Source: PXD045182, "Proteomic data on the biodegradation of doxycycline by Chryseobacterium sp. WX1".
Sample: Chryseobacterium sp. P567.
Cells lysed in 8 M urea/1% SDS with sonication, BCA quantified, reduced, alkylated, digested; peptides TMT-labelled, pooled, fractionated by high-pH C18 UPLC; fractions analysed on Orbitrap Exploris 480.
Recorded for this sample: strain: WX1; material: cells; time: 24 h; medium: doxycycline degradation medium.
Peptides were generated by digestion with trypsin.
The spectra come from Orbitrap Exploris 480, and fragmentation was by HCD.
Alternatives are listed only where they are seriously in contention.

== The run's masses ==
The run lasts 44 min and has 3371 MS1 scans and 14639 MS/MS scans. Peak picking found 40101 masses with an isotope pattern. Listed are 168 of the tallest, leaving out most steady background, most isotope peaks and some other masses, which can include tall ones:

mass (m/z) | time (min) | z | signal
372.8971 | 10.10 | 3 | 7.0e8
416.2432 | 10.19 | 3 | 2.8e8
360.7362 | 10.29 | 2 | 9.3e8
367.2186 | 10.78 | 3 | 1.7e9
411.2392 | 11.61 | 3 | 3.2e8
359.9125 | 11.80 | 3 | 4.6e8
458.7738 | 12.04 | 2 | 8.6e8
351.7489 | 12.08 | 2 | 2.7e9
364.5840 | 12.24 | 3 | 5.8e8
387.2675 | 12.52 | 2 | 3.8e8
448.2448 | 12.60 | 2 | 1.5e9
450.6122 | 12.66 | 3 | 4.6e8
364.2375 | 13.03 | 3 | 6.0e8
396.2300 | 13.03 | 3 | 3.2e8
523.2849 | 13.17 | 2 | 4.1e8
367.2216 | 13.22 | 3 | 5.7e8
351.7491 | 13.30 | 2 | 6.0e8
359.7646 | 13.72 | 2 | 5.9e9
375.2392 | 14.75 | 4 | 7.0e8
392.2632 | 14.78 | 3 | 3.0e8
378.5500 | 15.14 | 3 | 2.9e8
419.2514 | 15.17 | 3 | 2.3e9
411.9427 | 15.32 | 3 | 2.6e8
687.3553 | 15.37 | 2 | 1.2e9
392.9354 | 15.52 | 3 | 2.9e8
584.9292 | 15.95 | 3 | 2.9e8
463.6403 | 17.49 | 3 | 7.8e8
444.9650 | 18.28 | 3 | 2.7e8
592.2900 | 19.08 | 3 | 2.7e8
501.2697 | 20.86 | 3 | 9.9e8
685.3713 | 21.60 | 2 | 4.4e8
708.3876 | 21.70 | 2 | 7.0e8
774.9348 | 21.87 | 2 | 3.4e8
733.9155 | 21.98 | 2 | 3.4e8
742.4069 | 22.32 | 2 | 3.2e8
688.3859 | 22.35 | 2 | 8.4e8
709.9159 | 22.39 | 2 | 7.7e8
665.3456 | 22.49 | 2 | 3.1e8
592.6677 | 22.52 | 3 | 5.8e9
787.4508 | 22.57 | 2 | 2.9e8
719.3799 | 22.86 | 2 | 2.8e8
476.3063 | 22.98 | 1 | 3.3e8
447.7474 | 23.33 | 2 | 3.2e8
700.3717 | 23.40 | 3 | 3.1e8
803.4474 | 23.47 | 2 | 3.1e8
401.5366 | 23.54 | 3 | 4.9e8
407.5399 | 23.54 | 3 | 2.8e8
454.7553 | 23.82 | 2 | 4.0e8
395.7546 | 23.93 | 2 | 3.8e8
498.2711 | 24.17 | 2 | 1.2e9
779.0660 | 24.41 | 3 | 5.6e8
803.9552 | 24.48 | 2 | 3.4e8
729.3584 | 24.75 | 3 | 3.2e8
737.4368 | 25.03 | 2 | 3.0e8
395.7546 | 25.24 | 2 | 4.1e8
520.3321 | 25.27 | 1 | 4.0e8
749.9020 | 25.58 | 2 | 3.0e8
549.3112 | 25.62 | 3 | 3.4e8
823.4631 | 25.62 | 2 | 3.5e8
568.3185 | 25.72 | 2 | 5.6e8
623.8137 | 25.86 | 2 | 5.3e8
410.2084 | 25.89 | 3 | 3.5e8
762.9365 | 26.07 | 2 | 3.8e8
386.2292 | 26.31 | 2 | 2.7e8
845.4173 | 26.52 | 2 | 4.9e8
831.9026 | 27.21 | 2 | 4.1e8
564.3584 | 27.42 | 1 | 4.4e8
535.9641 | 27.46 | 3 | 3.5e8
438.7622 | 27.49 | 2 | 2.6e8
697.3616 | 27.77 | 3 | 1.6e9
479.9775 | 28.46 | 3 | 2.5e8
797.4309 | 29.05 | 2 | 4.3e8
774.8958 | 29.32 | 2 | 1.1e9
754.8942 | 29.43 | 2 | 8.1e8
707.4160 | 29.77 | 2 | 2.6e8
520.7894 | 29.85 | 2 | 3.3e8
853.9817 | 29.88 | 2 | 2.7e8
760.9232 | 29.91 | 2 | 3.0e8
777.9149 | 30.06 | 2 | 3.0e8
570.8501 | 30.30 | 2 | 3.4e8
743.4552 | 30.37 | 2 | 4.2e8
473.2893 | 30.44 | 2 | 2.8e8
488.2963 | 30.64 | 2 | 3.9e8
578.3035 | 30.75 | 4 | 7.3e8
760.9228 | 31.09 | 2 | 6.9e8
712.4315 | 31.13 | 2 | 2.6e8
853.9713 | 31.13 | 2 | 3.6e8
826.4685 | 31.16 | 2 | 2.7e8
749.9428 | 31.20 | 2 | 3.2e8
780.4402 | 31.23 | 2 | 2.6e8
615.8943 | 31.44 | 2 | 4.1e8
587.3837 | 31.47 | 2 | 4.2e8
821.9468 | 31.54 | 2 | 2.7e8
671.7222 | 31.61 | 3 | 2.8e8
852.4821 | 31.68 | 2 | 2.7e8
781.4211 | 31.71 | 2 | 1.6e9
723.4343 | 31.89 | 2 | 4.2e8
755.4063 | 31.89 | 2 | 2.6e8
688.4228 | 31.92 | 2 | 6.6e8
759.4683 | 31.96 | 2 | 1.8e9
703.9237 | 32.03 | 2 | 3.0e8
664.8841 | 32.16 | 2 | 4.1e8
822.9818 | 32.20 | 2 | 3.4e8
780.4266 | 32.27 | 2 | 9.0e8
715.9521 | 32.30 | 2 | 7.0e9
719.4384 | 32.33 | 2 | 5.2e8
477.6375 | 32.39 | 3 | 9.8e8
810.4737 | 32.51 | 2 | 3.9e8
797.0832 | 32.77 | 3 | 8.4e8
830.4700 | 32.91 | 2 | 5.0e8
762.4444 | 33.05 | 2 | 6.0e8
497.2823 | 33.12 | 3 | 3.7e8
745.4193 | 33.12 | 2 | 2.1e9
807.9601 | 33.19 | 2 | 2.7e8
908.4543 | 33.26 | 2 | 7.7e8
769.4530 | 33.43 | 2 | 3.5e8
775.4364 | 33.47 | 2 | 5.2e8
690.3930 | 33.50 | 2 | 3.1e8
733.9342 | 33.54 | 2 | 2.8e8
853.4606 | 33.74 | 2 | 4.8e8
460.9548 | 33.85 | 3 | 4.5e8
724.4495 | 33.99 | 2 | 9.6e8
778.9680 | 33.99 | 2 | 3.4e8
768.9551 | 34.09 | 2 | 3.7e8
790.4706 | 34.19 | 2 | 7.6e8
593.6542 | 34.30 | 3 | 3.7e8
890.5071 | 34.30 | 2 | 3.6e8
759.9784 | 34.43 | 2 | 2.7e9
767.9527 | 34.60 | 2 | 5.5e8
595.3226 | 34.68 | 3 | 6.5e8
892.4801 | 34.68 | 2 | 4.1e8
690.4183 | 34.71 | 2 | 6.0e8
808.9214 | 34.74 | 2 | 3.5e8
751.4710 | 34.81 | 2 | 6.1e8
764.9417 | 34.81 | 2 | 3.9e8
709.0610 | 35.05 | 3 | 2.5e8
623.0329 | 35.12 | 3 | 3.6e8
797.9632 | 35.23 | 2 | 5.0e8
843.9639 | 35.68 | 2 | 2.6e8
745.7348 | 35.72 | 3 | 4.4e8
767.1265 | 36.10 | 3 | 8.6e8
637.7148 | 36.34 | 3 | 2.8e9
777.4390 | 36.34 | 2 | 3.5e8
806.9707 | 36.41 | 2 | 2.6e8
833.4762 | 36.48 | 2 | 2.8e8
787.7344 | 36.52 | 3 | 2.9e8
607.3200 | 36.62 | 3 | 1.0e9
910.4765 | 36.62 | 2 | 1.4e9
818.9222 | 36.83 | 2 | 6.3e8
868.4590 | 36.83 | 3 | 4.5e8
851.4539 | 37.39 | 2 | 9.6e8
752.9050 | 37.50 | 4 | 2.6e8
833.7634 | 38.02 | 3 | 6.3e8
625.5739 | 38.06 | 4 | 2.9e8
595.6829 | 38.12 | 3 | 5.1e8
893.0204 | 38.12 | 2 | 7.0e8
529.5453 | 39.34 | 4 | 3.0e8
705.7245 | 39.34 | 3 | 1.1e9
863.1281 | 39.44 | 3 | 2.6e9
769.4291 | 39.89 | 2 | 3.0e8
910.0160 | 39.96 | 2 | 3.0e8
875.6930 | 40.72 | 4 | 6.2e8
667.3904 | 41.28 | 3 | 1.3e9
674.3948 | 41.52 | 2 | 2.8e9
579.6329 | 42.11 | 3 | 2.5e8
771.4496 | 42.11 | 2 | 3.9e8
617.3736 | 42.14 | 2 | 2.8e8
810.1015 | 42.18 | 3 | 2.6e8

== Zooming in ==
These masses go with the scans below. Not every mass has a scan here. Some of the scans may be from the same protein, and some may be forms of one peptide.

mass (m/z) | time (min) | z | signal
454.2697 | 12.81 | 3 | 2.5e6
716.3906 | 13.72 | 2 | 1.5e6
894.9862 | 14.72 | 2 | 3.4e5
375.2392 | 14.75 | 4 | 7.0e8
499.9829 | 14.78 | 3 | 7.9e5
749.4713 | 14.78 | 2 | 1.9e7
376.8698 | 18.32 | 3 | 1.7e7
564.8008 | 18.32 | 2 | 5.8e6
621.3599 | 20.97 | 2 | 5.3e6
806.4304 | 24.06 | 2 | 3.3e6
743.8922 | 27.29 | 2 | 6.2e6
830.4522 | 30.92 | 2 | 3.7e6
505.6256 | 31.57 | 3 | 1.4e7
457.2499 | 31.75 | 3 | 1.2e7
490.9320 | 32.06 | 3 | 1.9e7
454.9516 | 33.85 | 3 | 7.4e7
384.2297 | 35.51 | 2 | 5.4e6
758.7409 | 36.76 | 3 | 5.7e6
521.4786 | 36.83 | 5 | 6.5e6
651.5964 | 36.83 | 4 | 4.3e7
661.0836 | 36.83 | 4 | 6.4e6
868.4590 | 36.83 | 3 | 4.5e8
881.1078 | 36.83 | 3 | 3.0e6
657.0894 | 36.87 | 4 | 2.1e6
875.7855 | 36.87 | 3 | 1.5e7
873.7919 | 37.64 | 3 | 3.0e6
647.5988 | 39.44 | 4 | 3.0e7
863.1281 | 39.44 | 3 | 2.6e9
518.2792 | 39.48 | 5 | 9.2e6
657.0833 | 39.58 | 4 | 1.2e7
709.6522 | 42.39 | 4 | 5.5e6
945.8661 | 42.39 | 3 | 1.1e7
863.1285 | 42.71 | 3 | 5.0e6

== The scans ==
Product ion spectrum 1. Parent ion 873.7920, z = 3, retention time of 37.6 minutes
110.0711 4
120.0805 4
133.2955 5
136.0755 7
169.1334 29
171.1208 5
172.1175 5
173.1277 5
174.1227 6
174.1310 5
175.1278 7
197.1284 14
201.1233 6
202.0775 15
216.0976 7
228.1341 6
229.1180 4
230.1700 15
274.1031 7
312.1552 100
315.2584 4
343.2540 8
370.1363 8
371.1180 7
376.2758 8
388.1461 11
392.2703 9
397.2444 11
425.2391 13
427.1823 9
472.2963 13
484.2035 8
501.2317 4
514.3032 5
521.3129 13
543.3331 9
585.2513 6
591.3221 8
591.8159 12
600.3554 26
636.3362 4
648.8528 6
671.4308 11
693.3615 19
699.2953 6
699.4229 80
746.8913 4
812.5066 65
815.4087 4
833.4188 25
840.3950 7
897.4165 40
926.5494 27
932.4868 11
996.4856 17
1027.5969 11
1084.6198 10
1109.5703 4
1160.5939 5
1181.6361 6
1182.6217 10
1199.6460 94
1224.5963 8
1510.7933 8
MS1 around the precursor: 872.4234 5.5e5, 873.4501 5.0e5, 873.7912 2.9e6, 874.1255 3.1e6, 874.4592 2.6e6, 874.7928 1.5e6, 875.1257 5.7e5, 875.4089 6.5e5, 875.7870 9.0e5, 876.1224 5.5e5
What each peak is:
376.2758: y1 +K[+229.1629]
840.3950: y5
897.4165: y6 +G
996.4856: y7 +V
1109.5703: y8 +I
1224.5963: y9 +D
343.2540: b1 +[+229.1629]-I
472.2963: b2 +E
543.3331: b3 +A
600.3554: b4 +G
699.4229: b5 +V
812.5066: b6 +I
926.5494: b7 +N
1027.5969: b8 +T
1084.6198: b9 +G
1199.6460: b10 +D
1510.7933: b13 +PVD
1181.6361: b10-H2O
1182.6217: b10-NH3
315.2584: a1
671.4308: a5
169.1334: int PV-CO
197.1284: int PV
201.1233: int DI-CO
216.0976: int NT
228.1341: int IN
229.1180: int DI
274.1031: int TGD
312.1552: int DPV
388.1461: int NTGD
425.2391: int PVDI
427.1823: int DPVD
230.1700: intact tag
Best candidate: [+229.1629]-IEAGVINTGDPVDIVGM[+31.9898]GDEK[+229.1629]
ID confidence: very likely
From: Elongation factor Tu (tuf, A0A411DI46, Chryseobacterium indologenes)

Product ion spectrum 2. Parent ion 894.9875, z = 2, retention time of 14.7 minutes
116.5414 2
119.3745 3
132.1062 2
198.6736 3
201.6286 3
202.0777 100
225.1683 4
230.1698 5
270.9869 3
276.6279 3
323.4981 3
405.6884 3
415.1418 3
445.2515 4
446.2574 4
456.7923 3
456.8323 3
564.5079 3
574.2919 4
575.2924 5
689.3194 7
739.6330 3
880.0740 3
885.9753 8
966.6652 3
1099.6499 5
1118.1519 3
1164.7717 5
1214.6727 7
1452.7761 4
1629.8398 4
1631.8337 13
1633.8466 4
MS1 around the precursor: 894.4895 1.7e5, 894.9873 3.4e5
What each peak is:
445.2515: y4
574.2919: y5 +E
689.3194: y6 +D
1099.6499: b6
1214.6727: b7 +D
885.9753: precursor-NH3²⁺
230.1698: intact tag
575.2924: y5 iso1
Best candidate: [+229.1629]-K[+229.1629]NVSPDDENGVR selected as M+1
ID confidence: likely
From: ABC transporter permease (EG352_10475, A0A1Z3W3Y0, Chryseobacterium indologenes), if the peptide is right

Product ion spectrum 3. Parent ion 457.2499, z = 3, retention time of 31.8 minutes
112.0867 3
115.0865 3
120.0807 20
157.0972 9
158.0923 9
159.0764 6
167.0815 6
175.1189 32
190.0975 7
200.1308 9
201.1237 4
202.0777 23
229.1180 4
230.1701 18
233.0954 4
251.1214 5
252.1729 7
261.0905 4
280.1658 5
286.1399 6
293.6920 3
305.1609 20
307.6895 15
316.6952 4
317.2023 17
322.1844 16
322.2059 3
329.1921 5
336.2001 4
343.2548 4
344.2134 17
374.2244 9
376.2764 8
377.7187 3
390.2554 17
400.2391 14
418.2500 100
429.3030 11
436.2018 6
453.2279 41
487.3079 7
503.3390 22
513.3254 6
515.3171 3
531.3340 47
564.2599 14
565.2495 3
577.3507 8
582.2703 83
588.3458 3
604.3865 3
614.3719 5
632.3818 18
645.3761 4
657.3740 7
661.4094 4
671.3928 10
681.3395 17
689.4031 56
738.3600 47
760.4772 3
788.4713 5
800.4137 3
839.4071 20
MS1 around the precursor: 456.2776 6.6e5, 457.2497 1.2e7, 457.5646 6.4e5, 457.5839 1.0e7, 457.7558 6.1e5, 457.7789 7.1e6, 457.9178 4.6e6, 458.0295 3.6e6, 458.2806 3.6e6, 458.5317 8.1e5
What each peak is:
175.1189: y1 +R
322.1844: y2 +F
453.2279: y3 +M
582.2703: y4 +E
681.3395: y5 +V
738.3600: y6 +G
839.4071: y7 +T
317.2023: b1 +[+229.1629]-S
418.2500: b2 +T
531.3340: b3 +I
632.3818: b4 +T
689.4031: b5 +G
788.4713: b6 +V
158.0923: y1-NH3
305.1609: y2-NH3
436.2018: y3-NH3
564.2599: y4-H2O
565.2495: y4-NH3
400.2391: b2-H2O
513.3254: b3-H2O
614.3719: b4-H2O
671.3928: b5-H2O
390.2554: a2
503.3390: a3
604.3865: a4
661.4094: a5
760.4772: a6
157.0972: int GV
159.0764: int TG
201.1237: int VE-CO
229.1180: int VE
233.0954: int EM-CO
261.0905: int EM
286.1399: int GVE
112.0867: immonium R-NH3
120.0807: immonium F
230.1701: intact tag
Best candidate: [+229.1629]-STITGVEMFR
ID confidence: near certain
From: Elongation factor Tu (tuf, A0A411DI46, Chryseobacterium indologenes)

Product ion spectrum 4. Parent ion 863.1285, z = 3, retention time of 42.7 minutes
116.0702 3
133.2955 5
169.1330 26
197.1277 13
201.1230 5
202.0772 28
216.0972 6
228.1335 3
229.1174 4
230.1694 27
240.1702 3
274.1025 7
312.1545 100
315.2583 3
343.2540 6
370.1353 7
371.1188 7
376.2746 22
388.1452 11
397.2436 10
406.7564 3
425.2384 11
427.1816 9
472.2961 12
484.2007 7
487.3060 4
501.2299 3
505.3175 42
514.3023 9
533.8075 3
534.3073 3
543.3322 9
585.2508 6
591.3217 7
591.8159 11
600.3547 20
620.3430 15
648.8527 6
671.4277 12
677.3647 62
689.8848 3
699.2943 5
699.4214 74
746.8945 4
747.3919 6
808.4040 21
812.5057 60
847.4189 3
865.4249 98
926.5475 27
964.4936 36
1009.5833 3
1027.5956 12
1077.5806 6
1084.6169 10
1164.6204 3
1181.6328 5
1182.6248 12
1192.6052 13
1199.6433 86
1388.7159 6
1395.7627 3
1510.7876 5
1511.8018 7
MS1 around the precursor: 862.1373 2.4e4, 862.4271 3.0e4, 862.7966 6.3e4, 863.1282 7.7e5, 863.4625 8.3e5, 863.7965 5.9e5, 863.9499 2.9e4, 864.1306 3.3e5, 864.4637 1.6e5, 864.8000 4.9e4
Relative to scan 1, the neutral mass is about 31.99 Da lighter. The peaks in common include scan 1's b5, b6, b7, b8, b9, b10, b13 and y1. Moved by the same mass: scan 1's y5 to 808.4040, y6 to 865.4249, y7 to 964.4936, y8 to 1077.5806, y9 to 1192.6052.
What each peak is:
376.2746: y1 +K[+229.1629]
505.3175: y2 +E
620.3430: y3 +D
677.3647: y4 +G
808.4040: y5 +M
865.4249: y6 +G
964.4936: y7 +V
1077.5806: y8 +I
1192.6052: y9 +D
1388.7159: y11 +PV
343.2540: b1 +[+229.1629]-I
472.2961: b2 +E
543.3322: b3 +A
600.3547: b4 +G
699.4214: b5 +V
812.5057: b6 +I
926.5475: b7 +N
1027.5956: b8 +T
1084.6169: b9 +G
1199.6433: b10 +D
1395.7627: b12 +PV
1510.7876: b13 +D
487.3060: y2-H2O
847.4189: y6-H2O
1009.5833: b8-H2O
1181.6328: b10-H2O
1182.6248: b10-NH3
315.2583: a1
671.4277: a5
169.1330: int PV-CO
197.1277: int PV
201.1230: int DI-CO
216.0972: int NT
228.1335: int IN
229.1174: int DI
274.1025: int TGD
312.1545: int DPV
388.1452: int NTGD
425.2384: int PVDI
427.1816: int DPVD
230.1694: intact tag
1511.8018: b13 iso1
Best candidate: [+229.1629]-IEAGVINTGDPVDIVGMGDEK[+229.1629]
ID confidence: near certain
From: Elongation factor Tu (tuf, A0A411DI46, Chryseobacterium indologenes)

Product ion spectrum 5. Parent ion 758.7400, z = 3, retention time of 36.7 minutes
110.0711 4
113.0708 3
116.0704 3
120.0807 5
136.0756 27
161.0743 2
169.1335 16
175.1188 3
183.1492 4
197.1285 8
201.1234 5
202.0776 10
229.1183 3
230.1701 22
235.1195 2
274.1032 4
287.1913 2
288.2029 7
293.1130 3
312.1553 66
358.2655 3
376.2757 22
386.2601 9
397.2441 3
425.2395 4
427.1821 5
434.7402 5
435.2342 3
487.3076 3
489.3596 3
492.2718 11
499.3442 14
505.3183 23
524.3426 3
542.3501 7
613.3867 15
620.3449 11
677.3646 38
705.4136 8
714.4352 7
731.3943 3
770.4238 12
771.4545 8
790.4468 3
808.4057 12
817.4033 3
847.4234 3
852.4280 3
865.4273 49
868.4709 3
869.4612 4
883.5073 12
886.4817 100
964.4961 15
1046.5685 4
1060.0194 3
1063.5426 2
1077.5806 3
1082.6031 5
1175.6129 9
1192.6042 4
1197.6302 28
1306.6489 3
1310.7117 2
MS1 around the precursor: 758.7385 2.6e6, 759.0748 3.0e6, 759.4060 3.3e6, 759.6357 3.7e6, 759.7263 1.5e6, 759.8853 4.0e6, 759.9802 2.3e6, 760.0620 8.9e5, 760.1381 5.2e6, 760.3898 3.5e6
Against scan 4, the neutral mass is about 313.17 Da lighter. The peaks in common include that scan's y2, y3, y4, y5, y6, y7, y8 and y9. Shifted by that mass: that scan's b4 to 287.1913 (b1 here), b5 to 386.2601 (b2 here), b6 to 499.3442 (b3 here), b7 to 613.3867 (b4 here), b8 to 714.4352 (b5 here).
What each peak is:
376.2757: y1 +K[+229.1629]
505.3183: y2 +E
620.3449: y3 +D
677.3646: y4 +G
808.4057: y5 +M
865.4273: y6 +G
964.4961: y7 +V
1077.5806: y8 +I
1192.6042: y9 +D
287.1913: b1 +[+229.1629]-G
386.2601: b2 +V
499.3442: b3 +I
613.3867: b4 +N
714.4352: b5 +T
771.4545: b6 +G
886.4817: b7 +D
1082.6031: b9 +PV
1197.6302: b10 +D
1310.7117: b11 +I
487.3076: y2-H2O
847.4234: y6-H2O
868.4709: b7-H2O
869.4612: b7-NH3
358.2655: a2
169.1335: int PV-CO
197.1285: int PV
201.1234: int DI-CO
229.1183: int DI
274.1032: int TGD
312.1553: int DPV
425.2395: int PVDI
427.1821: int DPVD
230.1701: intact tag
Best candidate: [+229.1629]-GVINTGDPVDIVGMGDEK[+229.1629]
ID confidence: near certain
From: Elongation factor Tu (tuf, A0A411DI46, Chryseobacterium indologenes)

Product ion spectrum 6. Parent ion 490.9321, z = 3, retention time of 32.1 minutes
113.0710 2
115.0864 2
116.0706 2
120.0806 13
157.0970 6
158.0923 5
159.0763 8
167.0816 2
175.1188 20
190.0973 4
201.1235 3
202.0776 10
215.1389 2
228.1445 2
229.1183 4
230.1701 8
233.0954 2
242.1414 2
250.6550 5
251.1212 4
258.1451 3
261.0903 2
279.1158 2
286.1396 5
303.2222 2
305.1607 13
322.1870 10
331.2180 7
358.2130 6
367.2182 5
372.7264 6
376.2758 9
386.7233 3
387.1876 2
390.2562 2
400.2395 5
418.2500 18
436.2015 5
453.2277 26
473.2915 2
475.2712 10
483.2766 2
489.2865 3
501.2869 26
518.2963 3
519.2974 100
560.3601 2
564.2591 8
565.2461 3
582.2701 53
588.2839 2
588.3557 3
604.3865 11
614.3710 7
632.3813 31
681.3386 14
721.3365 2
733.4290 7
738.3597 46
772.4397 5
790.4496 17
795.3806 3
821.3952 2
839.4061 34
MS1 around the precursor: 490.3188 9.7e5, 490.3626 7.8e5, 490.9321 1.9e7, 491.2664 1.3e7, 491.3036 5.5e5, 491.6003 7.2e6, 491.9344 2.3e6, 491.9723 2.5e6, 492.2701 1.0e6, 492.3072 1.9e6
Relative to scan 3, the neutral mass is about 101.05 Da heavier. Recurring here: that scan's y1, y2, y3, y4, y5, y6 and y7. Moved by the same mass: that scan's b1 to 418.2500 (b2 here), b2 to 519.2974 (b3 here), b3 to 632.3813 (b4 here), b4 to 733.4290 (b5 here), b5 to 790.4496 (b6 here).
What each peak is:
175.1188: y1 +R
322.1870: y2 +F
453.2277: y3 +M
582.2701: y4 +E
681.3386: y5 +V
738.3597: y6 +G
839.4061: y7 +T
331.2180: b1 +[+229.1629]-T
418.2500: b2 +S
519.2974: b3 +T
632.3813: b4 +I
733.4290: b5 +T
790.4496: b6 +G
158.0923: y1-NH3
305.1607: y2-NH3
436.2015: y3-NH3
564.2591: y4-H2O
565.2461: y4-NH3
721.3365: y6-NH3
821.3952: y7-H2O
400.2395: b2-H2O
501.2869: b3-H2O
614.3710: b4-H2O
772.4397: b6-H2O
303.2222: a1
390.2562: a2
604.3865: a4
157.0970: int GV
159.0763: int TG
201.1235: int VE-CO
215.1389: int TI
229.1183: int VE
233.0954: int EM-CO
251.1212: int MF-CO
258.1451: int TGV
261.0903: int EM
279.1158: int MF
286.1396: int GVE
387.1876: int TGVE
120.0806: immonium F
230.1701: intact tag
Best candidate: [+229.1629]-TSTITGVEMFR
ID confidence: near certain
From: Elongation factor Tu (tuf, A0A411DI46, Chryseobacterium indologenes)

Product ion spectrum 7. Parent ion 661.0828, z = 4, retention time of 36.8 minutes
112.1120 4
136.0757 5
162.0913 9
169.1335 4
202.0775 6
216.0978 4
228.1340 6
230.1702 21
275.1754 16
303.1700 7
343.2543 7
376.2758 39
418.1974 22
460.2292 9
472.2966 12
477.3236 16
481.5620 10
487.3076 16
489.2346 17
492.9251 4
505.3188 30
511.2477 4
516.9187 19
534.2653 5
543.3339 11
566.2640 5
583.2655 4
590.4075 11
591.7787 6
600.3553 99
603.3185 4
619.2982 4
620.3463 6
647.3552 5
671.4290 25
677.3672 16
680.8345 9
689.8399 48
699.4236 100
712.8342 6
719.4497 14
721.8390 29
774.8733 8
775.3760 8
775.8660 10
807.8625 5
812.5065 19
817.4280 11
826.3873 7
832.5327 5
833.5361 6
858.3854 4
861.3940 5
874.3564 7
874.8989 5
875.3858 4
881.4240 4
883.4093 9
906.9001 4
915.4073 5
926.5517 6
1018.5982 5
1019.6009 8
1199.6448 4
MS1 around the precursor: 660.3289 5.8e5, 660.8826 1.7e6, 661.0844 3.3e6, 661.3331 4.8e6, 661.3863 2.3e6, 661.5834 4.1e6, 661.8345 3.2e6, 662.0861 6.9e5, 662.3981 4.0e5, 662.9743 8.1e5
Against scan 4, the neutral mass is about 53.94 Da heavier. The peaks in common include that scan's b5, b6, b7, b10, y1, y2, y3 and y4.
What each peak is:
376.2758: y1 +K[+229.1629]
505.3188: y2 +E
620.3463: y3 +D
677.3672: y4 +G
881.4240: y6 +GM[+15.9949]
721.8390: y11²⁺
807.8625: y13²⁺ +GD
858.3854: y14²⁺ +T
915.4073: y15²⁺ +N
343.2543: b1 +[+229.1629]-I
472.2966: b2 +E
543.3339: b3 +A
600.3553: b4 +G
699.4236: b5 +V
812.5065: b6 +I
926.5517: b7 +N
1199.6448: b10 +TGD
487.3076: y2-H2O
603.3185: y3-NH3
817.4280: y6-CH4SO
689.8399: y11-CH4SO²⁺
712.8342: y11-H2O²⁺
775.8660: y13-CH4SO²⁺
826.3873: y14-CH4SO²⁺
883.4093: y15-CH4SO²⁺
906.9001: y15-NH3²⁺
671.4290: a5
216.0978: int NT
228.1340: int IN
230.1702: intact tag
Best candidate: [+229.1629]-IEAGVINTGDPVDIVGM[+15.9949]GDEK[+229.1629] and a calcium ion in place of two protons (+37.947 Da), position not fixed by the fragments
ID confidence: very likely
From: Elongation factor Tu (tuf, A0A411DI46, Chryseobacterium indologenes)

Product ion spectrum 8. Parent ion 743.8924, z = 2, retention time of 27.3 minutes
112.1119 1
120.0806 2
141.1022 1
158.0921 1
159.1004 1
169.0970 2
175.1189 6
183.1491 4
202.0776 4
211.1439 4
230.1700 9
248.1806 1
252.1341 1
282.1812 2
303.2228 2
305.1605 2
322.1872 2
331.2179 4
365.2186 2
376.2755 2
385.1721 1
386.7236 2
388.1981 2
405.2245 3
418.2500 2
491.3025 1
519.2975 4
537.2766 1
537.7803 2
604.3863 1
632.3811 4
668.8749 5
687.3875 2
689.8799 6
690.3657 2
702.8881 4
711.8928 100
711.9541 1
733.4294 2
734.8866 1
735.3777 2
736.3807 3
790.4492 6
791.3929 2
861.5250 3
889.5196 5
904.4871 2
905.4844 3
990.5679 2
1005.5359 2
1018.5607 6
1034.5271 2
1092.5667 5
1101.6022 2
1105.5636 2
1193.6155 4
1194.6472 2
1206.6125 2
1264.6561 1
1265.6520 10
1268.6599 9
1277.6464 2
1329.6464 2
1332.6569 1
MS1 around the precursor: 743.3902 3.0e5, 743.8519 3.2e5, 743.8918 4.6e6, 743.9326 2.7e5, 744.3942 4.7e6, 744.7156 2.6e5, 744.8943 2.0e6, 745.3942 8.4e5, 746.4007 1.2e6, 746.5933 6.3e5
Against scan 6, this peptide measures about 16.00 Da heavier. The peaks in common include that scan's b1, b2, b3, b4, b5, b6, y1 and y2.
What each peak is:
175.1189: y1 +R
322.1872: y2 +F
331.2179: b1 +[+229.1629]-T
418.2500: b2 +S
519.2975: b3 +T
632.3811: b4 +I
733.4294: b5 +T
790.4492: b6 +G
889.5196: b7 +V
1018.5607: b8 +E
158.0921: y1-NH3
305.1605: y2-NH3
405.2245: y3-CH4SO
904.4871: y8-CH4SO
1005.5359: y9-CH4SO
1092.5667: y10-CH4SO
1101.6022: b9-CH4SO
303.2228: a1
491.3025: a3
604.3863: a4
861.5250: a7
990.5679: a8
711.8928: precursor-CH4SO²⁺
734.8866: precursor-H2O²⁺
735.3777: precursor-NH3²⁺
120.0806: immonium F
230.1700: intact tag
Best candidate: [+229.1629]-TSTITGVEM[+15.9949]FR
ID confidence: near certain
From: Elongation factor Tu (tuf, A0A411DI46, Chryseobacterium indologenes)

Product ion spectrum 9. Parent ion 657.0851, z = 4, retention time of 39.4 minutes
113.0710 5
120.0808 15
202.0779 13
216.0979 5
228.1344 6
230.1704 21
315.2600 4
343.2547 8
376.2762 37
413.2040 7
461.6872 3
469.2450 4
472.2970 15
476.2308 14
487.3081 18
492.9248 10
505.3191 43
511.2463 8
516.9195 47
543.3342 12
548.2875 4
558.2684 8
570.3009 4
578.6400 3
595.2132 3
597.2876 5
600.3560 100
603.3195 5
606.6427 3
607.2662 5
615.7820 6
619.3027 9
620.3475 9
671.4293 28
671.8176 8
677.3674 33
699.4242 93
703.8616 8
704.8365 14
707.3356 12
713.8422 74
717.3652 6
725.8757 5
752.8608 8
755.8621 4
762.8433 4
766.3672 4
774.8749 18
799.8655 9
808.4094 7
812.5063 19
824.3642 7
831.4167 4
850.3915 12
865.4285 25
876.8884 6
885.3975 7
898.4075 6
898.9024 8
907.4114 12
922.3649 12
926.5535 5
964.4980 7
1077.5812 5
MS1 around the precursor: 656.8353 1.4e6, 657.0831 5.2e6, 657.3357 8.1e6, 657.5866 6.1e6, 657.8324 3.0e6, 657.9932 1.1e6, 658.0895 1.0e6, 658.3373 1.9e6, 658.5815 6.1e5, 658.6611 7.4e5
Compared with scan 7, the neutral mass is about 15.99 Da lighter. Recurring here: scan 7's b4, b5, b6, b7, y1, y2, y3 and y4. Shifted by that mass, divided by the ion's charge: scan 7's y6 to 865.4285, y11²⁺ to 713.8422, y13²⁺ to 799.8655, y14²⁺ to 850.3915, y15²⁺ to 907.4114.
What each peak is:
376.2762: y1 +K[+229.1629]
505.3191: y2 +E
620.3475: y3 +D
677.3674: y4 +G
808.4094: y5 +M
865.4285: y6 +G
964.4980: y7 +V
1077.5812: y8 +I
615.7820: y9²⁺ +D[+37.9469]
713.8422: y11²⁺ +PV
799.8655: y13²⁺ +GD
850.3915: y14²⁺ +T
907.4114: y15²⁺ +N
343.2547: b1 +[+229.1629]-I
472.2970: b2 +E
543.3342: b3 +A
600.3560: b4 +G
699.4242: b5 +V
812.5063: b6 +I
926.5535: b7 +N
487.3081: y2-H2O
603.3195: y3-NH3
607.2662: y9-NH3²⁺
704.8365: y11-H2O²⁺
762.8433: y12-NH3²⁺
898.4075: y15-H2O²⁺
898.9024: y15-NH3²⁺
315.2600: a1
671.4293: a5
216.0979: int NT
228.1344: int IN
230.1704: intact tag
Best candidate: [+229.1629]-IEAGVINTGDPVDIVGMGDEK[+229.1629] + a calcium ion in place of two protons (+37.947 Da) (site open)
ID confidence: very likely
From: Elongation factor Tu (tuf, A0A411DI46, Chryseobacterium indologenes)

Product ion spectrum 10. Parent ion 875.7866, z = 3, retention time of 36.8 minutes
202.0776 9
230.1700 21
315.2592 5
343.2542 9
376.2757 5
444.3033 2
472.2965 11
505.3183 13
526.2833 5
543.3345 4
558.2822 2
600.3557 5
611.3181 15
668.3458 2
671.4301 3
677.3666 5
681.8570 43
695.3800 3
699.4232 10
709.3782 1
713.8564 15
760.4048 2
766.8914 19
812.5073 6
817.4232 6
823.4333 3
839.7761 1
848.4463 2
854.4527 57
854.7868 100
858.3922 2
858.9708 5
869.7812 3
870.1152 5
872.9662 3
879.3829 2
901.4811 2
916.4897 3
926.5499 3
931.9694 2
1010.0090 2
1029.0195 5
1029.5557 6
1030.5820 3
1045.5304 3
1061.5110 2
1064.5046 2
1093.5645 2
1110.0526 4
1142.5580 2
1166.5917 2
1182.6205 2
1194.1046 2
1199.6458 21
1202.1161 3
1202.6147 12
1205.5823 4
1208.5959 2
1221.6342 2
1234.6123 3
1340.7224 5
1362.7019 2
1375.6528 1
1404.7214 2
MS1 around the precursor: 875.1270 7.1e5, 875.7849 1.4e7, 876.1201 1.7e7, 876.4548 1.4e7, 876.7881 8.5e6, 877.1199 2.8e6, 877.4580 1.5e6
Against scan 7, the neutral mass is about 15.96 Da lighter. Shared peaks include scan 7's b3, b4, b5, b6, b7, y1, y2 and y4.
What each peak is:
376.2757: y1 +K[+229.1629]
505.3183: y2 +E
677.3666: y4 +GD
1208.5959: y9
1404.7214: y11 +PV
343.2542: b1 +[+229.1629]-I
472.2965: b2 +E
543.3345: b3 +A
600.3557: b4 +G
699.4232: b5 +V
812.5073: b6 +I
926.5499: b7 +N
1221.6342: b10 +TGD[+21.9819]
760.4048: y5-CH4SO
817.4232: y6-CH4SO
916.4897: y7-CH4SO
1340.7224: y11-CH4SO
315.2592: a1
444.3033: a2
671.4301: a5
854.4527: precursor-CH4SO³⁺
869.7812: precursor-H2O³⁺
870.1152: precursor-NH3³⁺
230.1700: intact tag
854.7868: precursor-CH4SO³⁺ iso1
Best candidate: [+229.1629]-IEAGVINTGDPVDIVGM[+15.9949]GDEK[+229.1629], carrying a sodium ion in place of a proton (+21.982 Da) at an undetermined site
ID confidence: very likely
From: Elongation factor Tu (tuf, A0A411DI46, Chryseobacterium indologenes)

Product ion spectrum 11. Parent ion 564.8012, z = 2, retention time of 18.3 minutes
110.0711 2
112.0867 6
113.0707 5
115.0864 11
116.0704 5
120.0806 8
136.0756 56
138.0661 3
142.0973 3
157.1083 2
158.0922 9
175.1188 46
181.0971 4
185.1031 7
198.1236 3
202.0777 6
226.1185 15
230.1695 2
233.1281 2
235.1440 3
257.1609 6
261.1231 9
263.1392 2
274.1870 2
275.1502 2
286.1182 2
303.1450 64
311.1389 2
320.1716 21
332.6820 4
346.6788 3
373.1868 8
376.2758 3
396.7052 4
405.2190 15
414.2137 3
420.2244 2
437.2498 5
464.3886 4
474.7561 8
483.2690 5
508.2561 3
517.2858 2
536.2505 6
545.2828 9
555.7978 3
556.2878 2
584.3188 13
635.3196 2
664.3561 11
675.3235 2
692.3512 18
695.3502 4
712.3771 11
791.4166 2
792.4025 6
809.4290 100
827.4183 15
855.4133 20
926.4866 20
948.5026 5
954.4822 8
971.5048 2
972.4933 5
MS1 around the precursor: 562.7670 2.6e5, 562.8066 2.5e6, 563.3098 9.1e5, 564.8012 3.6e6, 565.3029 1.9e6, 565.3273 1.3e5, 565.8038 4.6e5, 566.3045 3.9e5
What each peak is:
175.1188: y1 +R
274.1870: y2 +V
437.2498: y3 +Y
584.3188: y4 +F
712.3771: y5 +Q
809.4290: y6 +P
405.2190: y6²⁺
483.2690: y7²⁺ +R
320.1716: b2 +YR
545.2828: b4 +PQ
692.3512: b5 +F
346.6788: b5²⁺
855.4133: b6 +Y
954.4822: b7 +V
157.1083: y1-H2O
158.0922: y1-NH3
257.1609: y2-NH3
420.2244: y3-NH3
695.3502: y5-NH3
792.4025: y6-NH3
396.7052: y6-NH3²⁺
948.5026: y7-NH3
474.7561: y7-NH3²⁺
303.1450: b2-NH3
675.3235: b5-NH3
517.2858: a4
664.3561: a5
827.4183: a6
926.4866: a7
555.7978: precursor-H2O²⁺
556.2878: precursor-NH3²⁺
198.1236: int PQ-CO
226.1185: int PQ
235.1440: int YV-CO
263.1392: int YV
311.1389: int FY
373.1868: int PQF
536.2505: int PQFY
635.3196: int PQFYV
112.0867: immonium R-NH3
120.0806: immonium F
136.0756: immonium Y
Best candidate: YRPQFYVR
ID confidence: near certain
From: Elongation factor Tu (tuf, A0A411DI46, Chryseobacterium indologenes)

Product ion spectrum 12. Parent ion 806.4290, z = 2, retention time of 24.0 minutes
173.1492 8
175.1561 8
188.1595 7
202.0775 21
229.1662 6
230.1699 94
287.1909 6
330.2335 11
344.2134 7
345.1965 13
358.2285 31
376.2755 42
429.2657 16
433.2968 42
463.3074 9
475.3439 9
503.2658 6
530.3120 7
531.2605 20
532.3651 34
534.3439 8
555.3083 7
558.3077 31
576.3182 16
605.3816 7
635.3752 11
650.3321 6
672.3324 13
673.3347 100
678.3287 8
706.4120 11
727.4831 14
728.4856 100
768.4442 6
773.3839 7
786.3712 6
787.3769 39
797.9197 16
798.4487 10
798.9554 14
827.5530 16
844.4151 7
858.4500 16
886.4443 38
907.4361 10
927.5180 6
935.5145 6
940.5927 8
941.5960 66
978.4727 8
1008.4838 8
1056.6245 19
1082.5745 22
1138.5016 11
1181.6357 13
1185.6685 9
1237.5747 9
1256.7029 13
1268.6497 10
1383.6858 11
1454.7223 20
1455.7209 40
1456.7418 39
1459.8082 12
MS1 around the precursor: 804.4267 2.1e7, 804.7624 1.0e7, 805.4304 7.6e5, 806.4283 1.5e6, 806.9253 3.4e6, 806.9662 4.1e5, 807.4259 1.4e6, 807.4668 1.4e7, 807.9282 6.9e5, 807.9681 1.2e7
What each peak is:
376.2755: y1 +K[+229.1629]
463.3074: y2 +S
534.3439: y3 +A
605.3816: y4 +A
768.4442: y5 +Y
1268.6497: y10
287.1909: b1 +[+229.1629]-G
344.2134: b2 +G
555.3083: b4 +PN
773.3839: b6 +MS
844.4151: b7 +A
797.9197: precursor-NH3²⁺
230.1699: intact tag
Best candidate: [+229.1629]-GGPNMSAYAASK[+229.1629]
ID confidence: very likely
From: 3-ketoacyl-ACP reductase (EG352_20690, A0AAD0YZP6, Chryseobacterium indologenes)

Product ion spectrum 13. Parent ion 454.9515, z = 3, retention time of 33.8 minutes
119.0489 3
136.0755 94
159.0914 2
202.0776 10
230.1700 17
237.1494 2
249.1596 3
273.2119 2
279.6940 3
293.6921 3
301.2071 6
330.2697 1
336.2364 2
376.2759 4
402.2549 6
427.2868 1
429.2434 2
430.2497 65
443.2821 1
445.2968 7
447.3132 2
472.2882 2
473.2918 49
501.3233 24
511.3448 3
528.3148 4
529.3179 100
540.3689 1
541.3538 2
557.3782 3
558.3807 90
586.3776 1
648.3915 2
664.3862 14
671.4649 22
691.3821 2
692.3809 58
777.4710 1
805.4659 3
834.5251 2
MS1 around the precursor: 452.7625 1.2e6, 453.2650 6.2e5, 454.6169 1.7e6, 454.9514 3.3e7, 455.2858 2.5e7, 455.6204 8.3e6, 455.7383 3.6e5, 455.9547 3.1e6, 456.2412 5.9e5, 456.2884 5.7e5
What each peak is:
376.2759: y1 +K[+229.1629]
445.2968: y2 +S[-18.0106]
558.3807: y3 +L
279.6940: y3²⁺
671.4649: y4 +I
336.2364: y4²⁺
834.5251: y5 +Y
301.2071: b1 +[+229.1629]-A
430.2497: b2 +E
529.3179: b3 +V
692.3809: b4 +Y
805.4659: b5 +I
427.2868: y2-H2O
540.3689: y3-H2O
541.3538: y3-NH3
273.2119: a1
402.2549: a2
501.3233: a3
664.3862: a4
777.4710: a5
136.0755: immonium Y
230.1700: intact tag
Best candidate: [+229.1629]-AEVYILS[-18.0106]K[+229.1629]
ID confidence: very likely
From: Elongation factor Tu (tuf, A0A411DI46, Chryseobacterium indologenes)

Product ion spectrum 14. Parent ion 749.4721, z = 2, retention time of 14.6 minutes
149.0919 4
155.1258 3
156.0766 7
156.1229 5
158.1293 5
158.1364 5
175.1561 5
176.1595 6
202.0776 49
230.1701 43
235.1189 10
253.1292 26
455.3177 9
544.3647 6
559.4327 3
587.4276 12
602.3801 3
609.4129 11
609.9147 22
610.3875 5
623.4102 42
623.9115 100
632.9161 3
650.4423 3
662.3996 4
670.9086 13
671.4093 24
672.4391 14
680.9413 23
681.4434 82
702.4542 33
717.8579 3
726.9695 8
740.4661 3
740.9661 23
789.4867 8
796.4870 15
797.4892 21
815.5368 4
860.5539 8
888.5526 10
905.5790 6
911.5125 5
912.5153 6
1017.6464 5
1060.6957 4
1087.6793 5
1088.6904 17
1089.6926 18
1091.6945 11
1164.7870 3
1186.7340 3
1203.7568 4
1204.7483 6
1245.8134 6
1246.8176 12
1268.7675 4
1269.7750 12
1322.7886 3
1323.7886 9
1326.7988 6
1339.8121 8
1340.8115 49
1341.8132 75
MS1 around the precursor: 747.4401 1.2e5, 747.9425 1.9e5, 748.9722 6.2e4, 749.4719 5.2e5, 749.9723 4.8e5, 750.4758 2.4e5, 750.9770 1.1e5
What each peak is:
156.0766: y1 +H
253.1292: y2 +P
610.3875: y3 +K[+229.1629]
796.4870: y5 +SV
911.5125: y6 +D
587.4276: b1 +[+229.1629]-K[+229.1629]
702.4542: b2 +D
789.4867: b3 +S
888.5526: b4 +V
1245.8134: b5 +K[+229.1629]
623.4102: b5²⁺
235.1189: y2-H2O
559.4327: a1
860.5539: a4
740.4661: precursor-H2O²⁺
544.3647: int SVK[+229.1629]
230.1701: intact tag
Best candidate: [+229.1629]-K[+229.1629]DSVK[+229.1629]PH
ID confidence: near certain
From: Elongation factor Tu (tuf, A0A411DI46, Chryseobacterium indologenes)

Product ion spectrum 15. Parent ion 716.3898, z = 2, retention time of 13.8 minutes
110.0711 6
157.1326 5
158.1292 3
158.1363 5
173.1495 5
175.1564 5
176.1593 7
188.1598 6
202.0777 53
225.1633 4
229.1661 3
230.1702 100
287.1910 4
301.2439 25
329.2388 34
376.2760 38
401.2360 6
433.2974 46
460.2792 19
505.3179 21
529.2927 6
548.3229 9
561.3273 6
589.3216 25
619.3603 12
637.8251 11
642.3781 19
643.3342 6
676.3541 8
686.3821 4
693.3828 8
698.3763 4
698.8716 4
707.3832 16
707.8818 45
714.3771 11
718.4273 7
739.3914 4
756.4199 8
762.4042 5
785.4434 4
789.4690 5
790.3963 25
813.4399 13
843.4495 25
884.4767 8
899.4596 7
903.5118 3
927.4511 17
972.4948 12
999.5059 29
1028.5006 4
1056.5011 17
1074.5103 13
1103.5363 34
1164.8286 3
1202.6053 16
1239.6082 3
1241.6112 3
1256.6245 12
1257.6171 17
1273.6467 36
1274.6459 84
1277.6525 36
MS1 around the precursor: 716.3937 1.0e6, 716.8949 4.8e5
What each peak is:
376.2760: y1 +K[+229.1629]
505.3179: y2 +E
642.3781: y3 +H
756.4199: y4 +N
843.4495: y5 +S
972.4948: y6 +E
1103.5363: y7 +M
329.2388: b1 +[+229.1629]-V
460.2792: b2 +M
589.3216: b3 +E
676.3541: b4 +S
790.3963: b5 +N
927.4511: b6 +H
1056.5011: b7 +E
739.3914: y4-NH3
301.2439: a1
561.3273: a3
762.4042: a5
899.4596: a6
1028.5006: a7
707.3832: precursor-H2O²⁺
110.0711: immonium H
230.1702: intact tag
Best candidate: [+229.1629]-VMESNHEK[+229.1629]
ID confidence: near certain
From: DUF2520 domain-containing protein (EU348_19215, A0A411DS61, Chryseobacterium indologenes)

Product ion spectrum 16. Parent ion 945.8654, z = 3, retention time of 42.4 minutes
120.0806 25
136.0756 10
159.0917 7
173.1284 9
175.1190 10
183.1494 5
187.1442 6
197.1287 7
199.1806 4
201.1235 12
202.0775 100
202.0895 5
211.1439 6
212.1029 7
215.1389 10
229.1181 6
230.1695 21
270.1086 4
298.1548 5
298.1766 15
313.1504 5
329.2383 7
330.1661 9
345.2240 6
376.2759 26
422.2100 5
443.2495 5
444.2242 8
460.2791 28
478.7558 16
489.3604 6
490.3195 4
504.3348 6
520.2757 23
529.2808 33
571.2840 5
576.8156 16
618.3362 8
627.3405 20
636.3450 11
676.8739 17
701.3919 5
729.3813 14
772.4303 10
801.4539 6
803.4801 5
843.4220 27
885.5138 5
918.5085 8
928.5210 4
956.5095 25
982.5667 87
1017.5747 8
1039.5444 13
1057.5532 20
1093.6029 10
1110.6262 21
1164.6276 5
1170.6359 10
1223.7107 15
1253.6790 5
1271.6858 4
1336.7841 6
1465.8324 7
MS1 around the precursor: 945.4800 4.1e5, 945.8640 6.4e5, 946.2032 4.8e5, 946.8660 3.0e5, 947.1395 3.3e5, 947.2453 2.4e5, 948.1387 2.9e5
What each peak is:
175.1190: y1 +R
345.2240: y3 +GL
701.3919: y6 +LNE
772.4303: y7 +A
885.5138: y8 +I
982.5667: y9 +P
1110.6262: y10 +Q
1223.7107: y11 +L
1336.7841: y12 +L
1465.8324: y13 +E
329.2383: b1 +[+229.1629]-V
460.2791: b2 +M
729.3813: b5 +PGD
843.4220: b6 +N
956.5095: b7 +L
1057.5532: b8 +T
1170.6359: b9 +I
1271.6858: b10 +T
571.2840: y5-NH3
1093.6029: y10-NH3
1039.5444: b8-H2O
1253.6790: b10-H2O
270.1086: int PGD
330.1661: int TVE
443.2495: int ITVE
230.1695: intact tag
Best candidate: [+229.1629]-VMPGDNLTITVELLQPIALNEGLR
ID confidence: near certain
From: Elongation factor Tu (tuf, A0A411DI46, Chryseobacterium indologenes)

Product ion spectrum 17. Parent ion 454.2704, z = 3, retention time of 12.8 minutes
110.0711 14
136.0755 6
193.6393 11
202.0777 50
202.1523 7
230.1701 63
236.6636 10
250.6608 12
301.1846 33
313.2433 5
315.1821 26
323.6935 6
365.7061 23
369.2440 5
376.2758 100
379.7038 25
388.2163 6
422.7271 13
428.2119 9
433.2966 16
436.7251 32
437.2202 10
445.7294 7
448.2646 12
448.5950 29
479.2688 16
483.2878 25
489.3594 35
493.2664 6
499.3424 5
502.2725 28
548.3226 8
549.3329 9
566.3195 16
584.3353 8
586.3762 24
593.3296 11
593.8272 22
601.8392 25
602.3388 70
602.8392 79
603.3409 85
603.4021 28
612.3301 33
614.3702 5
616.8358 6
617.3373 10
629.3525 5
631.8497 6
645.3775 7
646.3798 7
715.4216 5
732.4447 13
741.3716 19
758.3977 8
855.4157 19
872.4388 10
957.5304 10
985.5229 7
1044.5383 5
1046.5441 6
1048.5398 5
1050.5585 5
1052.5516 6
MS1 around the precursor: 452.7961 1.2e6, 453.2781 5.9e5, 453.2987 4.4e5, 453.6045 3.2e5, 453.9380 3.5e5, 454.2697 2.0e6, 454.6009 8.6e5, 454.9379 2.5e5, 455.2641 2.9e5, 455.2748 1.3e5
What each peak is:
376.2758: y1 +K[+229.1629]
489.3594: y2 +L
603.4021: y3 +N
732.4447: y4 +E
193.6393: b1²⁺ +[+229.1629]-R
250.6608: b2²⁺ +N
629.3525: b3 +E
315.1821: b3²⁺
758.3977: b4 +E
379.7038: b4²⁺
872.4388: b5 +N
436.7251: b5²⁺
985.5229: b6 +L
493.2664: b6²⁺
586.3762: y3-NH3
715.4216: y4-NH3
483.2878: b2-NH3
612.3301: b3-NH3
741.3716: b4-NH3
855.4157: b5-NH3
428.2119: b5-NH3²⁺
957.5304: a6
448.2646: precursor-H2O³⁺
448.5950: precursor-NH3³⁺
230.1701: intact tag
Best candidate: [+229.1629]-RNEENLK[+229.1629]
ID confidence: near certain
From: 3-ketoacyl-ACP reductase (EG352_20690, A0AAD0YZP6, Chryseobacterium indologenes)

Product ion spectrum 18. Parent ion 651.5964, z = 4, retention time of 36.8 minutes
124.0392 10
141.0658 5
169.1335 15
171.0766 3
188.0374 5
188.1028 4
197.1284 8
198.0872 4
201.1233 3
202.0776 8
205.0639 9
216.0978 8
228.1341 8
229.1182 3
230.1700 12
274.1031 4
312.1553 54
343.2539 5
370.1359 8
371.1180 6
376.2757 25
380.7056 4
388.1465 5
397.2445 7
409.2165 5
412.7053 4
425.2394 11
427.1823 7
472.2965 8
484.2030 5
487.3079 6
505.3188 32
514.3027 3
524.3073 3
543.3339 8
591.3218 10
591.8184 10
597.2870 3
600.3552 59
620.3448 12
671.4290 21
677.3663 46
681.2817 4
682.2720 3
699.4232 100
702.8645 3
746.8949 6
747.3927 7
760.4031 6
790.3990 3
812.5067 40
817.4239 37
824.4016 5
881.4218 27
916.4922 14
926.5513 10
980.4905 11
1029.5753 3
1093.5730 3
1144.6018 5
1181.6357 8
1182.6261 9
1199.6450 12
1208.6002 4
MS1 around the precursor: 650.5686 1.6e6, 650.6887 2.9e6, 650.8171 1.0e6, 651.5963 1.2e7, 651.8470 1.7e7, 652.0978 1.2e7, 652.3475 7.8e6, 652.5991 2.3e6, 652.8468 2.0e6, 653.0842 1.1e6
Relative to scan 4, this peptide measures about 15.99 Da heavier. Recurring here: scan 4's b5, b6, b7, b10, y1, y2, y3 and y4. Moved by the same mass: scan 4's y5 to 824.4016, y6 to 881.4218, y7 to 980.4905, y8 to 1093.5730, y9 to 1208.6002.
What each peak is:
376.2757: y1 +K[+229.1629]
505.3188: y2 +E
620.3448: y3 +D
677.3663: y4 +G
824.4016: y5 +M[+15.9949]
412.7053: y5²⁺
881.4218: y6 +G
980.4905: y7 +V
1093.5730: y8 +I
1208.6002: y9 +D
702.8645: y11²⁺ +PV
343.2539: b1 +[+229.1629]-I
472.2965: b2 +E
543.3339: b3 +A
600.3552: b4 +G
699.4232: b5 +V
812.5067: b6 +I
926.5513: b7 +N
1199.6450: b10 +TGD
487.3079: y2-H2O
760.4031: y5-CH4SO
380.7056: y5-CH4SO²⁺
817.4239: y6-CH4SO
916.4922: y7-CH4SO
1029.5753: y8-CH4SO
1144.6018: y9-CH4SO
1181.6357: b10-H2O
1182.6261: b10-NH3
671.4290: a5
169.1335: int PV-CO
188.1028: int NT-CO
197.1284: int PV
198.0872: int NT-H2O
201.1233: int DI-CO
205.0639: int GM[+15.9949]
216.0978: int NT
228.1341: int IN
229.1182: int DI
274.1031: int TGD
312.1553: int DPV
388.1465: int NTGD
425.2394: int PVDI
427.1823: int DPVD
524.3073: int PVDIV
230.1700: intact tag
Best candidate: [+229.1629]-IEAGVINTGDPVDIVGM[+15.9949]GDEK[+229.1629]
ID confidence: near certain
From: Elongation factor Tu (tuf, A0A411DI46, Chryseobacterium indologenes)

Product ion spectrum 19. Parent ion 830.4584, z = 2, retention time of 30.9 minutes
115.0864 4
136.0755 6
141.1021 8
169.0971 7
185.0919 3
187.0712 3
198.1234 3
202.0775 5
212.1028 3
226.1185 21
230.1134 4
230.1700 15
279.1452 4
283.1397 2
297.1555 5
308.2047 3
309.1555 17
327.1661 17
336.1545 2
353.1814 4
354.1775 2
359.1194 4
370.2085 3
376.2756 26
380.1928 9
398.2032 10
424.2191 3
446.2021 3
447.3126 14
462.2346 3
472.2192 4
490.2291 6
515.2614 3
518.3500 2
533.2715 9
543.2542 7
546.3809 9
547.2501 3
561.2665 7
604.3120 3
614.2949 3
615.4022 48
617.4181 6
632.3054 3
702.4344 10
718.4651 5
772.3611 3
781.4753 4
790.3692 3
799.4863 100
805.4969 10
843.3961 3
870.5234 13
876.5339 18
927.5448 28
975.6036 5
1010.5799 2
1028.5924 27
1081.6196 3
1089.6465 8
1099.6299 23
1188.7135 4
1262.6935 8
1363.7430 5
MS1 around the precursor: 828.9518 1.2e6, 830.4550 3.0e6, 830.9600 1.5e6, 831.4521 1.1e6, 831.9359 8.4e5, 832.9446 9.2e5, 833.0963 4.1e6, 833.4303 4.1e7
What each peak is:
376.2756: y1 +K[+229.1629]
546.3809: y3 +GL
617.4181: y4 +A
718.4651: y5 +T
805.4969: y6 +S
876.5339: y7 +A
975.6036: y8 +V
1089.6465: y9 +N
1188.7135: y10 +V
187.0712: b2 +GE
359.1194: b4 +GD
230.1700: intact tag
Best candidate: GEGDIVNVASTAGLK[+229.1629]
ID confidence: near certain
From: 3-ketoacyl-ACP reductase (EG352_20690, A0AAD0YZP6, Chryseobacterium indologenes)

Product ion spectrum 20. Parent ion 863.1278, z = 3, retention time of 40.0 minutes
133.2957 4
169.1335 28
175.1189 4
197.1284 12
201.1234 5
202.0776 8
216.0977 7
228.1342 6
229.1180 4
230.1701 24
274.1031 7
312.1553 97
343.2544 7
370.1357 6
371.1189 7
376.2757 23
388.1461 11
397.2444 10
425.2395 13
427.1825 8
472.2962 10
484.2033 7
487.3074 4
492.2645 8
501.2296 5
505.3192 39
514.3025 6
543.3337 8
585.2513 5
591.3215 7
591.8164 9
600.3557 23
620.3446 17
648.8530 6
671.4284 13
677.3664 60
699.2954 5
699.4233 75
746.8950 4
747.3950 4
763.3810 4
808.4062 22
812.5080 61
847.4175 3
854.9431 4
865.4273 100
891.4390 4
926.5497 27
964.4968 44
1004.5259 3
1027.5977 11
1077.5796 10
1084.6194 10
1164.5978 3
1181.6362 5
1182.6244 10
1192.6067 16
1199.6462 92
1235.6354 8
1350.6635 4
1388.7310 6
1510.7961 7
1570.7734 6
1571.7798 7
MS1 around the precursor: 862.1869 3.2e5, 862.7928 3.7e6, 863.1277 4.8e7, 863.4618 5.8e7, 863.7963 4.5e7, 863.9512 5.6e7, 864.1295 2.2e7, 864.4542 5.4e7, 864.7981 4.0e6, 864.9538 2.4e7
The same precursor as scan 4, but 3 min earlier. The peaks in common include scan 4's y3, y4, y5, y6, y7, y8, y9 and y11.
What each peak is:
376.2757: y1 +K[+229.1629]
505.3192: y2 +E
620.3446: y3 +D
677.3664: y4 +G
808.4062: y5 +M
865.4273: y6 +G
964.4968: y7 +V
1077.5796: y8 +I
1192.6067: y9 +D
1388.7310: y11 +PV
343.2544: b1 +[+229.1629]-I
472.2962: b2 +E
543.3337: b3 +A
600.3557: b4 +G
699.4233: b5 +V
812.5080: b6 +I
926.5497: b7 +N
1027.5977: b8 +T
1084.6194: b9 +G
1199.6462: b10 +D
1510.7961: b13 +PVD
487.3074: y2-H2O
847.4175: y6-H2O
1181.6362: b10-H2O
1182.6244: b10-NH3
671.4284: a5
169.1335: int PV-CO
197.1284: int PV
201.1234: int DI-CO
216.0977: int NT
228.1342: int IN
229.1180: int DI
274.1031: int TGD
312.1553: int DPV
388.1461: int NTGD
425.2395: int PVDI
427.1825: int DPVD
230.1701: intact tag
Best candidate: [+229.1629]-IEAGVINTGDPVDIVGMGDEK[+229.1629]
ID confidence: near certain
From: Elongation factor Tu (tuf, A0A411DI46, Chryseobacterium indologenes)

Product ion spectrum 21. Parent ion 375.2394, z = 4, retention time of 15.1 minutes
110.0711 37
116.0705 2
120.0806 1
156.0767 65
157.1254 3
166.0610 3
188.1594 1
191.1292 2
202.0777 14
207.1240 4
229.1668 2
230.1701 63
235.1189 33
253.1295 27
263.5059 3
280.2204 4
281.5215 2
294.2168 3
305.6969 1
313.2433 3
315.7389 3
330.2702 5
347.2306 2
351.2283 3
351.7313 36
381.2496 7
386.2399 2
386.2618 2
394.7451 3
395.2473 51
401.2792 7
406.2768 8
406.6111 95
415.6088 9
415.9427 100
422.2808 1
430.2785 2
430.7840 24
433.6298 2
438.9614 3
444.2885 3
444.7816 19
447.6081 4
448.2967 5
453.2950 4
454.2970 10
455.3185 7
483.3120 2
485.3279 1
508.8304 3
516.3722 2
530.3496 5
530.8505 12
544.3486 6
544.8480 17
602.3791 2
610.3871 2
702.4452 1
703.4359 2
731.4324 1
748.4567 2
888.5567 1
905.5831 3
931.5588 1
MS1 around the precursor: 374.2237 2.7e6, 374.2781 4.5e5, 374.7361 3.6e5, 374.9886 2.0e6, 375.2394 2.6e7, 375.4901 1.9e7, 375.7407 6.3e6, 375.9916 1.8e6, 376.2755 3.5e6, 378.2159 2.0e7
Same neutral mass as scan 14, in a different charge state. Recurring here: scan 14's b4, y1, y2 and y3.
What each peak is:
156.0767: y1 +H
253.1295: y2 +P
610.3871: y3 +K[+229.1629]
305.6969: y3²⁺
294.2168: b1²⁺ +[+229.1629]-K[+229.1629]
351.7313: b2²⁺ +D
395.2473: b3²⁺ +S
888.5567: b4 +V
444.7816: b4²⁺
415.9427: b5³⁺ +K[+229.1629]
448.2967: b6³⁺ +P
235.1189: y2-H2O
386.2399: b3-H2O²⁺
455.3185: int K[+229.1629]P
110.0711: immonium H
230.1701: intact tag
Best candidate: [+229.1629]-K[+229.1629]DSVK[+229.1629]PH
ID confidence: near certain
From: Elongation factor Tu (tuf, A0A411DI46, Chryseobacterium indologenes)

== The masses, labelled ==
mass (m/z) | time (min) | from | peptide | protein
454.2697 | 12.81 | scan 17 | [+229.1629]-RNEENLK[+229.1629] | 3-ketoacyl-ACP reductase (A0AAD0YZP6)
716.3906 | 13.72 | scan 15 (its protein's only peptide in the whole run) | [+229.1629]-VMESNHEK[+229.1629] | DUF2520 domain-containing protein (A0A411DS61) (rests on one peptide)
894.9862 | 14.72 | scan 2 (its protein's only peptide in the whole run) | [+229.1629]-K[+229.1629]NVSPDDENGVR selected as M+1 (uncertain) | ABC transporter permease (A0A1Z3W3Y0), if the peptide is right (rests on one peptide)
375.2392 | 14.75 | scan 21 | [+229.1629]-K[+229.1629]DSVK[+229.1629]PH | tuf
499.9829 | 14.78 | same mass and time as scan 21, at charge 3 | [+229.1629]-K[+229.1629]DSVK[+229.1629]PH | tuf
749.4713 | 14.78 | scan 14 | [+229.1629]-K[+229.1629]DSVK[+229.1629]PH | tuf
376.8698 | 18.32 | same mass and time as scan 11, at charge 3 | YRPQFYVR | tuf
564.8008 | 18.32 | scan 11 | YRPQFYVR | tuf
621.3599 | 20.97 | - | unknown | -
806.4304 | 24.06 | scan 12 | [+229.1629]-GGPNMSAYAASK[+229.1629] | 3-ketoacyl-ACP reductase (A0AAD0YZP6)
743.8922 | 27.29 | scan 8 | [+229.1629]-TSTITGVEM[+15.9949]FR | tuf
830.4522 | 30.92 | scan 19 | GEGDIVNVASTAGLK[+229.1629] | 3-ketoacyl-ACP reductase (A0AAD0YZP6)
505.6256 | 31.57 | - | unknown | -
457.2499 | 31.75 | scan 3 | [+229.1629]-STITGVEMFR | tuf
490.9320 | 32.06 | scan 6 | [+229.1629]-TSTITGVEMFR | tuf
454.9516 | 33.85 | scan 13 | [+229.1629]-AEVYILS[-18.0106]K[+229.1629] | tuf
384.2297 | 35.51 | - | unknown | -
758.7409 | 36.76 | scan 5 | [+229.1629]-GVINTGDPVDIVGMGDEK[+229.1629] | tuf
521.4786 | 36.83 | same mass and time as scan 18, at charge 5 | [+229.1629]-IEAGVINTGDPVDIVGM[+15.9949]GDEK[+229.1629] | tuf
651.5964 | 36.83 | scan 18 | [+229.1629]-IEAGVINTGDPVDIVGM[+15.9949]GDEK[+229.1629] | tuf
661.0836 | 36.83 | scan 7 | [+229.1629]-IEAGVINTGDPVDIVGM[+15.9949]GDEK[+229.1629] and a calcium ion in place of two protons (+37.947 Da), position not fixed by the fragments | tuf
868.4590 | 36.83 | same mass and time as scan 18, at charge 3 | [+229.1629]-IEAGVINTGDPVDIVGM[+15.9949]GDEK[+229.1629] | tuf
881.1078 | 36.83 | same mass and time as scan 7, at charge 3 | [+229.1629]-IEAGVINTGDPVDIVGM[+15.9949]GDEK[+229.1629] and a calcium ion in place of two protons (+37.947 Da), position not fixed by the fragments | tuf
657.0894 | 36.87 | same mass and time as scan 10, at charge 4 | [+229.1629]-IEAGVINTGDPVDIVGM[+15.9949]GDEK[+229.1629] with a sodium ion in place of a proton (+21.982 Da); the site is not settled | tuf
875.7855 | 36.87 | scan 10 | [+229.1629]-IEAGVINTGDPVDIVGM[+15.9949]GDEK[+229.1629] with a sodium ion in place of a proton (+21.982 Da) (unlocalised) | tuf
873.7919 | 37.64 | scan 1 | [+229.1629]-IEAGVINTGDPVDIVGM[+31.9898]GDEK[+229.1629] | tuf
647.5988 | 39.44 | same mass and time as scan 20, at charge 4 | [+229.1629]-IEAGVINTGDPVDIVGMGDEK[+229.1629] | tuf
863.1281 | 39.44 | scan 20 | [+229.1629]-IEAGVINTGDPVDIVGMGDEK[+229.1629] | tuf
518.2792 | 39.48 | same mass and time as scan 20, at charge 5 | [+229.1629]-IEAGVINTGDPVDIVGMGDEK[+229.1629] | tuf
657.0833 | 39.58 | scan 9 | [+229.1629]-IEAGVINTGDPVDIVGMGDEK[+229.1629], carrying a calcium ion in place of two protons (+37.947 Da) at an undetermined site | tuf
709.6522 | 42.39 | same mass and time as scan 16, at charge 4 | [+229.1629]-VMPGDNLTITVELLQPIALNEGLR | tuf
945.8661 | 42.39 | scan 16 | [+229.1629]-VMPGDNLTITVELLQPIALNEGLR | tuf
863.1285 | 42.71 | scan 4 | [+229.1629]-IEAGVINTGDPVDIVGMGDEK[+229.1629] | tuf

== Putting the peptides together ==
- Scans 1, 3, 4, 5, 6, 7, 8, 9, 10, 11, 13, 14, 16, 18, 20 and 21: 8 peptides of Elongation factor Tu (tuf, A0A411DI46, Chryseobacterium indologenes). These scans cover residues 232-252, 254-264, 297-303, 308-315, 328-335 and 352-375 of its 395 residues.
- Scans 12, 17 and 19: 3 peptides of 3-ketoacyl-ACP reductase (EG352_20690, A0AAD0YZP6, Chryseobacterium indologenes). These scans cover residues 37-43 and 132-158 of its 237 residues.